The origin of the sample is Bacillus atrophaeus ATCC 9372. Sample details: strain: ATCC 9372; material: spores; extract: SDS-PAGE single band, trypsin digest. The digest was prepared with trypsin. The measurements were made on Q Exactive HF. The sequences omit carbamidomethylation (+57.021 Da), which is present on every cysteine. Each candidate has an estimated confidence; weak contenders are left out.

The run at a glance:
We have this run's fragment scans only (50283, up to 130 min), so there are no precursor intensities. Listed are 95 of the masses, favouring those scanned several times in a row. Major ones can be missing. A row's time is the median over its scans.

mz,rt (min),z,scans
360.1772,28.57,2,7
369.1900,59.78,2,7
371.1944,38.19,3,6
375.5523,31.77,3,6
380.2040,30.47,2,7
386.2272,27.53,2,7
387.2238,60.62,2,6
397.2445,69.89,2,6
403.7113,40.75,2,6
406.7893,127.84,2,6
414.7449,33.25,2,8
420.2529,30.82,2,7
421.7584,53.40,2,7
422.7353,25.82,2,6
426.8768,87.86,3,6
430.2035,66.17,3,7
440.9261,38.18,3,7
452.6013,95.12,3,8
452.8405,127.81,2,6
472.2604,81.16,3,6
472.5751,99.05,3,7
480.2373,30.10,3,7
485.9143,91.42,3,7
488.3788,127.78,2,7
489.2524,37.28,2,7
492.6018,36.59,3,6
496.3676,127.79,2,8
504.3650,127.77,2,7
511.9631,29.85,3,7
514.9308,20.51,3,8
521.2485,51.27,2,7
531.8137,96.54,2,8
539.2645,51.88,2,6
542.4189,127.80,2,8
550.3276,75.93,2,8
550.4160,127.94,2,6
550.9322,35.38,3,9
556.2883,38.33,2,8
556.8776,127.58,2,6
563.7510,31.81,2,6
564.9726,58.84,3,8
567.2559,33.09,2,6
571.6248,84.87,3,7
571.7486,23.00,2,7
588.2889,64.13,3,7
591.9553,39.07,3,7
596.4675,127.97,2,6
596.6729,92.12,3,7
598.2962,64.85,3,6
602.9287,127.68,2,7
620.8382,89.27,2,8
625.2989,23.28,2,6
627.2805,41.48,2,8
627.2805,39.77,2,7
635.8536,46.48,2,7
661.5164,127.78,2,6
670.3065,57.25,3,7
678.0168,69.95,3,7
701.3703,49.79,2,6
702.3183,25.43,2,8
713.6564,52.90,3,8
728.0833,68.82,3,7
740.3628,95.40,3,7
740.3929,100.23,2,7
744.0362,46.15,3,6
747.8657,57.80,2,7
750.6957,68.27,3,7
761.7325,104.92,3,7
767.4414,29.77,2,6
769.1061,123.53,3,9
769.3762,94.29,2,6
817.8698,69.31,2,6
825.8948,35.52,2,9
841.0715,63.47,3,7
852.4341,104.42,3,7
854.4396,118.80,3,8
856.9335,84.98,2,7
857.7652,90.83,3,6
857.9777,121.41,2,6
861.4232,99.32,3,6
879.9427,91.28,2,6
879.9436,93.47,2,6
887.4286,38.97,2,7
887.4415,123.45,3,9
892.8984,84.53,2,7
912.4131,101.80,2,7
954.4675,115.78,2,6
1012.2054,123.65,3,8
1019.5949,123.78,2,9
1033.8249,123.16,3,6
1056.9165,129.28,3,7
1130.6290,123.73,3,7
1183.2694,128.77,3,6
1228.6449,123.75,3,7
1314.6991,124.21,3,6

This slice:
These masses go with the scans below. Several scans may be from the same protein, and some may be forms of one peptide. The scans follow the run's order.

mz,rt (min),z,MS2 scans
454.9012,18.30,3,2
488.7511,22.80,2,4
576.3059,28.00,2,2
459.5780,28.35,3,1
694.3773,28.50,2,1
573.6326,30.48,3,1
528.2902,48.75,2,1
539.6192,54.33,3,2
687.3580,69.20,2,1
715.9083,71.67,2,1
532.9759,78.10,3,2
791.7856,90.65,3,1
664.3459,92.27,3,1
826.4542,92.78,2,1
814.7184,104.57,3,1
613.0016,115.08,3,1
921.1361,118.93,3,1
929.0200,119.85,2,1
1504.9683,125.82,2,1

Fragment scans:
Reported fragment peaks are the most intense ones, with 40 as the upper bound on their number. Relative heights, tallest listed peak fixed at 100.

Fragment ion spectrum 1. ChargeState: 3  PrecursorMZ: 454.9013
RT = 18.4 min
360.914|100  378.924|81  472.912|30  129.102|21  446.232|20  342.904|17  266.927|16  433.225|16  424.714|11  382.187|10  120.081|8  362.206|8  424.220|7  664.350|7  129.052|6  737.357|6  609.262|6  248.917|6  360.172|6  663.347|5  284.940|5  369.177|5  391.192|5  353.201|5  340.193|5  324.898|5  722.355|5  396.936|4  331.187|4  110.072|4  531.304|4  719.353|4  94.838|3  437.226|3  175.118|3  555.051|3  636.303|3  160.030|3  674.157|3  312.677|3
Ions assigned: -
Putative peptide: unidentified

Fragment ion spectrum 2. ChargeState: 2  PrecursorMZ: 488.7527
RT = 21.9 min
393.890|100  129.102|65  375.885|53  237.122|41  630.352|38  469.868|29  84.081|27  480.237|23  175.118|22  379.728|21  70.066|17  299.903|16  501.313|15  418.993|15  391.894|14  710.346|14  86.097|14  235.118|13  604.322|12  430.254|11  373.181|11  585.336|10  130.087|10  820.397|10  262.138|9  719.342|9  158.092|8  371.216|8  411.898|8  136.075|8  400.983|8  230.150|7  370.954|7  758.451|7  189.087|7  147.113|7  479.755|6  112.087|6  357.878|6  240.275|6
Ions assigned: 175.12 [y1 +R], 604.32 [y5], 719.34 [y6 +D], 820.40 [y7 +T], 373.18 [b3 +RTD], 585.34 [b5 +VL], 158.09 [y1-NH3], 480.24 [precursor-NH3++], 86.10 [immonium L/I], 112.09 [immonium R-NH3]
Putative peptide: RTDVLCGR (firm, 99%)
Protein: Pantothenate synthetase (panC, A0ABM5LXR5)

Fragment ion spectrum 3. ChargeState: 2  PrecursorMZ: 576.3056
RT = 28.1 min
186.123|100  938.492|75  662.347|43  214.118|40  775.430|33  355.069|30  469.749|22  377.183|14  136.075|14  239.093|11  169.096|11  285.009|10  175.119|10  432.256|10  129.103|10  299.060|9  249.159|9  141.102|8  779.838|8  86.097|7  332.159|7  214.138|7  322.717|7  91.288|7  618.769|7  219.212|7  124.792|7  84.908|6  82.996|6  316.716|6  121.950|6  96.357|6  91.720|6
Ions assigned: 175.12 [y1 +R], 432.26 [y3 +KE], 662.35 [y5 +TE], 775.43 [y6 +L], 938.49 [y7 +Y], 469.75 [y7++], 214.12 [b2 +NV], 377.18 [b3 +Y], 186.12 [a2], 86.10 [immonium L/I], 136.08 [immonium Y]
Putative peptide: NVYLTEKER (firm, 99%)
Protein: Pantothenate synthetase (panC, A0ABM5LXR5)

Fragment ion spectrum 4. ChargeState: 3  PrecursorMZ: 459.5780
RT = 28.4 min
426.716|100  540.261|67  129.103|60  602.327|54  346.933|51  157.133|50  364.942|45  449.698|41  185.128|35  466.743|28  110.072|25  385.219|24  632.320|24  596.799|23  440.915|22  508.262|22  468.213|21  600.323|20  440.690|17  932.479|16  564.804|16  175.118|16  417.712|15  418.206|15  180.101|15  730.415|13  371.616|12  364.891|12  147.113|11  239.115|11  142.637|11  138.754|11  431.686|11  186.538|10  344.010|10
Ions assigned: 175.12 [y1 +R], 602.33 [y5], 730.42 [y6 +K], 932.48 [y8 +SD], 466.74 [y8++], 540.26 [y9++ +M[+15.9949]], 596.80 [y10++ +I], 632.32 [y11++ +A], 185.13 [b2 +IA], 508.26 [y9-CH4SO++], 564.80 [y10-CH4SO++], 600.32 [y11-CH4SO++], 157.13 [a2]
Putative peptide: IAIM[+15.9949]SDKPQTTR (firm, 99%)
Protein: GTPase Era (era, A0ABM5LYY4)

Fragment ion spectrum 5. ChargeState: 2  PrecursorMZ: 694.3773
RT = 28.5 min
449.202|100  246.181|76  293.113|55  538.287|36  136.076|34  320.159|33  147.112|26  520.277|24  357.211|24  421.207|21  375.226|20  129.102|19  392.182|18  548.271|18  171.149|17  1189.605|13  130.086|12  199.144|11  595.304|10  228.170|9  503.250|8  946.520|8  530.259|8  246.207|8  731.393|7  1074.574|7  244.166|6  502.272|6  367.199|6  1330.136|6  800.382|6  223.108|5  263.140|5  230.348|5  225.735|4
Ions assigned: 147.11 [y1 +K], 246.18 [y2 +V], 731.39 [y6], 946.52 [y8 +SK], 1074.57 [y9 +Q], 1189.61 [y10 +D], 595.30 [y10++], 199.14 [b2 +VV], 129.10 [y1-H2O], 130.09 [y1-NH3], 228.17 [y2-H2O], 171.15 [a2]
Putative peptide: VVDQSKNEELVK (firm, 98%)
Protein: Stress adaptation protein (BATR1942_20075, A0ABM5M413)

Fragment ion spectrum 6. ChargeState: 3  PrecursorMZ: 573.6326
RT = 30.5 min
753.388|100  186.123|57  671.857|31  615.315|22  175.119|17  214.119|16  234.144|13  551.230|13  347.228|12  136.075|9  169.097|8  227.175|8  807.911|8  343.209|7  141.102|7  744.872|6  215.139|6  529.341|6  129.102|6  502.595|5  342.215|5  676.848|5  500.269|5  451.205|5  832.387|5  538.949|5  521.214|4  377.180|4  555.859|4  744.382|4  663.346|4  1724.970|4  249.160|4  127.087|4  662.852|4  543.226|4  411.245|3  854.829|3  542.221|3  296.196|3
Compared with scan 3, the neutral mass is about 567.28 Da heavier. Recurring here: that scan's b2, b3 and y1. Shifted by that mass, divided by the ion's charge: that scan's y7++ to 753.39 (y12++ here).
Ions assigned: 175.12 [y1 +R], 343.21 [y3 +AP], 500.27 [y8++], 615.32 [y10++ +TE], 671.86 [y11++ +L], 753.39 [y12++ +Y], 502.60 [y12+++], 214.12 [b2 +NV], 377.18 [b3 +Y], 662.85 [y11-H2O++], 663.35 [y11-NH3++], 744.38 [y12-H2O++], 744.87 [y12-NH3++], 186.12 [a2], 141.10 [AP-CO internal], 169.10 [AP internal], 215.14 [LT internal], 136.08 [immonium Y]
Putative peptide: NVYLTEKERNEAPR (good, 90%)
Protein: Pantothenate synthetase (panC, A0ABM5LXR5)

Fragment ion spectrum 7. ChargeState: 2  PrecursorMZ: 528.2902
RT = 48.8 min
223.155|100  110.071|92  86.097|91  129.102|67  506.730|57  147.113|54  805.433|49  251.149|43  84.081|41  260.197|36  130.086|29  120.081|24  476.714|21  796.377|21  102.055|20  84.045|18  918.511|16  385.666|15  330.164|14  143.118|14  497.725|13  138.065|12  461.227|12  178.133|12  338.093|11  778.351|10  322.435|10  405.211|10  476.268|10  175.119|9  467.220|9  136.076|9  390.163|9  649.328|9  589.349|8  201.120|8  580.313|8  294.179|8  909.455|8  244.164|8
Ions assigned: 147.11 [y1 +K], 260.20 [y2 +L], 476.27 [y4 +SE], 589.35 [y5 +I], 805.43 [y7 +TD], 918.51 [y8 +I], 251.15 [b2 +HI], 467.22 [b4 +TD], 580.31 [b5 +I], 796.38 [b7 +SE], 909.46 [b8 +L], 129.10 [y1-H2O], 130.09 [y1-NH3], 649.33 [b6-H2O], 223.16 [a2], 201.12 [IS internal], 330.16 [ITD internal], 84.05 [immonium E-H2O], 84.08 [immonium K-NH3], 86.10 [immonium L/I], 102.06 [immonium E], 110.07 [immonium H]
Putative peptide: HITDISELK (firm, 99%)
Protein: Pantothenate synthetase (panC, A0ABM5LXR5)

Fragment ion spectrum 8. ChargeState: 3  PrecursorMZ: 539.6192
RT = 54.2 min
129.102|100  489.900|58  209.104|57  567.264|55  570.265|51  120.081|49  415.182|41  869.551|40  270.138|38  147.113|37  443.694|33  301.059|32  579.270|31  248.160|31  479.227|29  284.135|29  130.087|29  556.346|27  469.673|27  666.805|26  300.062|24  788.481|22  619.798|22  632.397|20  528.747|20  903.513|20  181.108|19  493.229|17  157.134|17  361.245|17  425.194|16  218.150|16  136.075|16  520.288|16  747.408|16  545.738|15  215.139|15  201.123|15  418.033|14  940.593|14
Ions assigned: 147.11 [y1 +K], 248.16 [y2 +T], 361.25 [y3 +L], 632.40 [y6 +ATV], 788.48 [y8 +GV], 903.51 [y9 +D], 567.26 [b5], 284.14 [b5++], 415.18 [b7++ +FD], 443.69 [b8++ +G], 493.23 [b9++ +V], 528.75 [b10++ +A], 579.27 [b11++ +T], 129.10 [y1-H2O], 130.09 [y1-NH3], 570.27 [b11-H2O++], 619.80 [b12-H2O++], 201.12 [TV internal], 215.14 [LT internal], 120.08 [immonium F]
Putative peptide: SREGHFDGVATVLTK (firm, 99%)
Protein: Pantothenate synthetase (panC, A0ABM5LXR5)

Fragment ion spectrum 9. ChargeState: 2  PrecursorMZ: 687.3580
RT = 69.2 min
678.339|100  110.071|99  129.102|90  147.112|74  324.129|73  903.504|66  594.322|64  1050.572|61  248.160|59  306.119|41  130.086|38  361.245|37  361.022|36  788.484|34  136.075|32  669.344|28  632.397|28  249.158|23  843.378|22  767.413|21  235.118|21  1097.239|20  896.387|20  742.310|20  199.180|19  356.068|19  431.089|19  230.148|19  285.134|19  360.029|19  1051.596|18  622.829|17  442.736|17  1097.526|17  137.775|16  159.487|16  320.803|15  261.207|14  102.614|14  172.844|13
Compared with scan 8, this peptide measures about 243.13 Da lighter. The peaks in common include that scan's y1, y2, y3, y6, y8 and y9. Moved by the same mass: scan 8's b5 to 324.13 (b3 here).
Ions assigned: 147.11 [y1 +K], 248.16 [y2 +T], 361.25 [y3 +L], 632.40 [y6 +ATV], 788.48 [y8 +GV], 903.50 [y9 +D], 1050.57 [y10 +F], 594.32 [y11++ +H], 622.83 [y12++ +G], 324.13 [b3 +EGH], 742.31 [b7], 129.10 [y1-H2O], 130.09 [y1-NH3], 230.15 [y2-H2O], 306.12 [b3-H2O], 896.39 [b9-H2O], 678.34 [precursor-H2O++], 285.13 [HF internal], 110.07 [immonium H]
Putative peptide: EGHFDGVATVLTK (firm, 99%)
Protein: Pantothenate synthetase (panC, A0ABM5LXR5)

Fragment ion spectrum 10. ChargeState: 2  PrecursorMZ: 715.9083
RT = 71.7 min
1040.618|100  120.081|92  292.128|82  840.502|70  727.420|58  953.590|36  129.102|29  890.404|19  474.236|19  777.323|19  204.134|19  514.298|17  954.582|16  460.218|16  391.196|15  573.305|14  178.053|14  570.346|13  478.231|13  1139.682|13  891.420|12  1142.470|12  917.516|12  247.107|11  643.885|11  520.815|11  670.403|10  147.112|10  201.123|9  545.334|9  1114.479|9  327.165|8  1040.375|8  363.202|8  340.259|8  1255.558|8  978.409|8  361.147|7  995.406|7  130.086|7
Ions assigned: 147.11 [y1 +K], 204.13 [y2 +G], 514.30 [y5 +PNV], 670.40 [y6 +R], 727.42 [y7 +G], 840.50 [y8 +I], 953.59 [y9 +I], 1040.62 [y10 +S], 520.82 [y10++], 1139.68 [y11 +V], 570.35 [y11++], 643.89 [y12++ +F], 292.13 [b3 +SGF], 391.20 [b4 +V], 478.23 [b5 +S], 917.52 [b9], 129.10 [y1-H2O], 130.09 [y1-NH3], 460.22 [b5-H2O], 573.31 [b6-H2O], 363.20 [a4], 201.12 [SI internal], 120.08 [immonium F]
Putative peptide: SGFVSIIGRPNVGK (firm, 99%)
Protein: GTPase Era (era, A0ABM5LYY4)

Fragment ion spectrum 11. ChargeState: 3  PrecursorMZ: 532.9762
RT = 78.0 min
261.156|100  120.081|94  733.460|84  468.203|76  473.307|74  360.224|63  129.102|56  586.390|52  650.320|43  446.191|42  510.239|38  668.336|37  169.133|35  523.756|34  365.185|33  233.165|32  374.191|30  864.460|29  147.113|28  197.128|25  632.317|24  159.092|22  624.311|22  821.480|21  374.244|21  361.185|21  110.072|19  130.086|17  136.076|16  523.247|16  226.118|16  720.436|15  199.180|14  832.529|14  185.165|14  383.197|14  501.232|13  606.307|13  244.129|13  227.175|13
Ions assigned: 147.11 [y1 +K], 261.16 [y2 +N], 360.22 [y3 +V], 473.31 [y4 +I], 586.39 [y5 +L], 733.46 [y6 +F], 832.53 [y7 +V], 668.34 [b6], 383.20 [b7++ +P], 864.46 [b8 +V], 129.10 [y1-H2O], 130.09 [y1-NH3], 244.13 [y2-NH3], 650.32 [b6-H2O], 374.19 [b7-H2O++], 169.13 [PV-CO internal], 197.13 [PV internal], 199.18 [LI-CO internal], 227.18 [LI internal], 374.24 [FLI internal], 110.07 [immonium H], 120.08 [immonium F]
Putative peptide: LQHTSTPVFLIVNK (firm, 99%)
Protein: GTPase Era (era, A0ABM5LYY4)

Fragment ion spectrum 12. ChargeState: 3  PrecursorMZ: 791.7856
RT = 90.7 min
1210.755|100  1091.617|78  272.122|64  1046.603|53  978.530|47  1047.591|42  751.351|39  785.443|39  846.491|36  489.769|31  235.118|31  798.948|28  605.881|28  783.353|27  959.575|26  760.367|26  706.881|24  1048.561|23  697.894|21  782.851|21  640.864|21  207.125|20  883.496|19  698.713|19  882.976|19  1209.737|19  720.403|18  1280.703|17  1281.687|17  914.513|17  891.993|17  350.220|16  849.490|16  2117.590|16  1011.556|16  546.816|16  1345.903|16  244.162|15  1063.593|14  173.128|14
Ions assigned: 846.49 [y8], 959.58 [y9 +I], 1046.60 [y10 +S], 1280.70 [y12 +PH], 640.86 [y12++], 1011.56 [y18++], 350.22 [b3 +VLH], 849.49 [b7], 978.53 [b8 +E], 489.77 [b8++], 1091.62 [b9 +I], 706.88 [b12++ +PHS], 798.95 [b14++ +IA], 891.99 [b16++ +VS], 882.98 [b16-H2O++], 785.44 [precursor-NH3+++], 235.12 [PH internal]
Putative peptide: VLHLTREEIPHSIAVSIESIK selected as M+2 (good, 90%)
Protein: GTPase Era (era, A0ABM5LYY4)

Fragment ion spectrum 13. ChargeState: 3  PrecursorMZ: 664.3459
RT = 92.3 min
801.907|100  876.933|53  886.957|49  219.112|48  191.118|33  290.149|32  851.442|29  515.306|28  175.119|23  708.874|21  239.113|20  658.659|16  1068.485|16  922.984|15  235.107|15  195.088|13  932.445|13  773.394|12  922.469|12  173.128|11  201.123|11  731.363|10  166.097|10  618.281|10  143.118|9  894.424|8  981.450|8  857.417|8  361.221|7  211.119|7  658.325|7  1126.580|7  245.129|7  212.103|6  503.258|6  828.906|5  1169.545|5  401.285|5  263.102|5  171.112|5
Ions assigned: 175.12 [y1 +R], 401.29 [y3 +LI], 515.31 [y8++], 708.87 [y12++], 773.39 [y13++ +E], 801.91 [y14++ +G], 851.44 [y15++ +V], 886.96 [y16++ +A], 922.47 [y17++ +A], 219.11 [b2 +FA], 290.15 [b3 +A], 191.12 [a2], 143.12 [AV-CO internal], 171.11 [AV internal]
Putative peptide: FAAVGEGTNDTRLEELIR (firm, 99%)
Protein: Stress adaptation protein (BATR1942_20075, A0ABM5M413)

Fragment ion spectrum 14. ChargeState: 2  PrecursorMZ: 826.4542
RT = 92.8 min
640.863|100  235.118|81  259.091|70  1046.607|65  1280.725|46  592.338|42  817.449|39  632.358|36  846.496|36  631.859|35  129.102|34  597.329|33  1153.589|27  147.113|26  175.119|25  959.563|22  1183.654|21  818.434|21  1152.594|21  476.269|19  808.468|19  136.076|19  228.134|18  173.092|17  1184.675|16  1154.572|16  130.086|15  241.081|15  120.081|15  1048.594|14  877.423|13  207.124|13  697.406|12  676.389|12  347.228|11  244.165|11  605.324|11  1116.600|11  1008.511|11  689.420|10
Ions assigned: 147.11 [y1 +K], 347.23 [y3 +SI], 476.27 [y4 +E], 676.39 [y6 +SI], 846.50 [y8 +AV], 959.56 [y9 +I], 1046.61 [y10 +S], 1183.65 [y11 +H], 592.34 [y11++], 1280.73 [y12 +P], 640.86 [y12++], 697.41 [y13++ +I], 259.09 [b2 +EE], 129.10 [y1-H2O], 130.09 [y1-NH3], 631.86 [y12-H2O++], 632.36 [y12-NH3++], 241.08 [b2-H2O], 817.45 [precursor-H2O++], 207.12 [PH-CO internal], 235.12 [PH internal]
Putative peptide: EEIPHSIAVSIESIK (good, 90%)
Protein: GTPase Era (era, A0ABM5LYY4)

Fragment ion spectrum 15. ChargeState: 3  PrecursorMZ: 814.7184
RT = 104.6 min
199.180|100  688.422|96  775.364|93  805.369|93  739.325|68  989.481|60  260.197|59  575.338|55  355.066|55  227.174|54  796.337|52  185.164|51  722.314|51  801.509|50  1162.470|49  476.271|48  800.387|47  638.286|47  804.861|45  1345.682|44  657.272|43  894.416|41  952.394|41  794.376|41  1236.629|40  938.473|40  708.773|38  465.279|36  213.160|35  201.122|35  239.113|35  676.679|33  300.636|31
Ions assigned: 476.27 [y4], 575.34 [y5 +V], 688.42 [y6 +L], 801.51 [y7 +I], 465.28 [y8++ +Q], 1345.68 [y12], 239.11 [b2 +HT], 638.29 [b6], 739.33 [b7 +T], 894.42 [y17-NH3++], 722.31 [b7-NH3]
Putative peptide: HTGDNLTGDGEGDDEQILVDLTK (good, 90%)
Protein: Stress adaptation protein (BATR1942_20075, A0ABM5M413)

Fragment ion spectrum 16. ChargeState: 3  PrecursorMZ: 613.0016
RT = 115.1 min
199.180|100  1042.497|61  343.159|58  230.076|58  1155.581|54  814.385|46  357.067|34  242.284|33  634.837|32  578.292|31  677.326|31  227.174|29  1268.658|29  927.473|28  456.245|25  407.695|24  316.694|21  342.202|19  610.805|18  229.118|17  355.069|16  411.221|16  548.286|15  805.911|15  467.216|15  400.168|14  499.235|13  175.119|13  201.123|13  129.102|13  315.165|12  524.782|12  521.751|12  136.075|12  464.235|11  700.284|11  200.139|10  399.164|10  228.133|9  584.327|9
Ions assigned: 548.29 [y4], 677.33 [y5 +E], 814.39 [y6 +H], 407.70 [y6++], 927.47 [y7 +I], 464.24 [y7++], 1042.50 [y8 +D], 521.75 [y8++], 1155.58 [y9 +I], 578.29 [y9++], 1268.66 [y10 +I], 634.84 [y10++], 805.91 [y13++ +DNI], 227.17 [b2 +LI], 342.20 [b3 +D], 456.25 [b4 +N], 199.18 [a2], 200.14 [NI-CO internal], 201.12 [ID-CO internal], 228.13 [NI internal], 229.12 [ID internal], 230.08 [DN internal], 343.16 [IDN internal]
Putative peptide: LIDNIIIDIHEMERI (firm, 99%)
Protein: Pantothenate synthetase (panC, A0ABM5LXR5)

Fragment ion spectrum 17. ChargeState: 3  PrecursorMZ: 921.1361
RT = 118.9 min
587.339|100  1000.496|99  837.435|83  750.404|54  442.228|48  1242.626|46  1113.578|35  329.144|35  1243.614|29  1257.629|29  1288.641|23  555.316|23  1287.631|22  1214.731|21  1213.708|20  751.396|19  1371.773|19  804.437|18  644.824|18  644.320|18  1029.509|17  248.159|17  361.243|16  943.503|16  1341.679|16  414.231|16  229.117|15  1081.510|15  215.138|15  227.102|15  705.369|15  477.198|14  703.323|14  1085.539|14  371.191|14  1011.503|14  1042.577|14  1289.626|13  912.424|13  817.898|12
Ions assigned: 248.16 [y2 +TK], 361.24 [y3 +L], 587.34 [y5 +PE], 750.40 [y6 +Y], 837.44 [y7 +S], 1000.50 [y8 +Y], 1113.58 [y9 +L], 1242.63 [y10 +E], 1341.68 [y11 +V], 329.14 [b4], 442.23 [b5 +I], 555.32 [b6 +I], 1029.51 [b12], 1257.63 [b14 +ID], 1011.50 [b12-H2O], 414.23 [a5], 215.14 [LT internal], 227.10 [PE internal], 229.12 [DI internal], 371.19 [AADI internal], 477.20 [SYPE internal]
Putative peptide: AAADIIGTTSGAIDYVELYSYPELTK (firm, 99%)
Protein: Pantothenate synthetase (panC, A0ABM5LXR5)

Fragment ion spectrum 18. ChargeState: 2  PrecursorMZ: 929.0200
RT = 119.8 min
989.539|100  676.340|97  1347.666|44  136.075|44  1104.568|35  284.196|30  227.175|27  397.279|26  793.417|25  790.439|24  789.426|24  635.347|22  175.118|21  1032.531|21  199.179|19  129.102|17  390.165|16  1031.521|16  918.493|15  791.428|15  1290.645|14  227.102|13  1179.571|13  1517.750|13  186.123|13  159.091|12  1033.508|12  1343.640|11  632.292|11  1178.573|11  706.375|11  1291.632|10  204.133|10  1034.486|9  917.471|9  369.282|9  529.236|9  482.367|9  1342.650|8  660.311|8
Ions assigned: 204.13 [y2 +GK], 635.35 [y7], 706.38 [y8 +A], 793.42 [y9 +S], 989.54 [y11 +PV], 1104.57 [y12 +D], 1290.65 [y13 +W], 1347.67 [y14 +G], 1517.75 [y16 +GL], 227.18 [b2 +LL], 397.28 [b4 +IG], 129.10 [y1-H2O], 186.12 [y2-H2O], 199.18 [a2], 369.28 [a4], 284.20 [LIG internal], 159.09 [immonium W]
Putative peptide: LLIGLGWDPVSAGGGFLGK (firm, 99%)
Protein: Stress adaptation protein (BATR1942_20075, A0ABM5M413)

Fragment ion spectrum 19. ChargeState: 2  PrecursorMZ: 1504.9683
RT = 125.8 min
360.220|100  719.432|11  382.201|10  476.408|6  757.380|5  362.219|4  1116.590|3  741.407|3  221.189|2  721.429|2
Ions assigned: -
Putative peptide: no reliable match

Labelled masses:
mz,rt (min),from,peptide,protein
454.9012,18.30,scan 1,unassigned,-
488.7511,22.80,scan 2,RTDVLCGR,panC
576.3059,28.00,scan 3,NVYLTEKER,panC
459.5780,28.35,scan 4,IAIM[+15.9949]SDKPQTTR,era
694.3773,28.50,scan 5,VVDQSKNEELVK,Stress adaptation protein (A0ABM5M413)
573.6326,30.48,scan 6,NVYLTEKERNEAPR,panC
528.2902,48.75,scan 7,HITDISELK,panC
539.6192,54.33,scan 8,SREGHFDGVATVLTK,panC
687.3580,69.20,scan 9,EGHFDGVATVLTK,panC
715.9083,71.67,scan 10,SGFVSIIGRPNVGK,era
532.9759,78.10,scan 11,LQHTSTPVFLIVNK,era
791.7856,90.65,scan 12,VLHLTREEIPHSIAVSIESIK selected as M+2,era
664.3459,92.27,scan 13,FAAVGEGTNDTRLEELIR,Stress adaptation protein (A0ABM5M413)
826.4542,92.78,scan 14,EEIPHSIAVSIESIK,era
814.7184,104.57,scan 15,HTGDNLTGDGEGDDEQILVDLTK,Stress adaptation protein (A0ABM5M413)
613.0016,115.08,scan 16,LIDNIIIDIHEMERI,panC
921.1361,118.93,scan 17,AAADIIGTTSGAIDYVELYSYPELTK,panC
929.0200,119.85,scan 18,LLIGLGWDPVSAGGGFLGK,Stress adaptation protein (A0ABM5M413)
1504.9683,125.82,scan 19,unassigned,-

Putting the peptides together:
- Scans 2, 3, 6, 7, 8, 9, 16 and 17: 8 peptides of Pantothenate synthetase (panC, A0ABM5LXR5). These scans cover residues 3-11, 112-134, 188-201, 226-251 and 272-286 of its 286 residues.
- Scans 4, 10, 11, 12 and 14: 5 peptides of GTPase Era (era, A0ABM5LYY4). These scans cover residues 8-21, 33-44, 112-125 and 201-221 of its 301 residues.
- Scans 5, 13, 15 and 18: 4 peptides of Stress adaptation protein (BATR1942_20075, A0ABM5M413). These scans cover residues 23-41, 85-107, 141-152 and 179-196 of its 199 residues.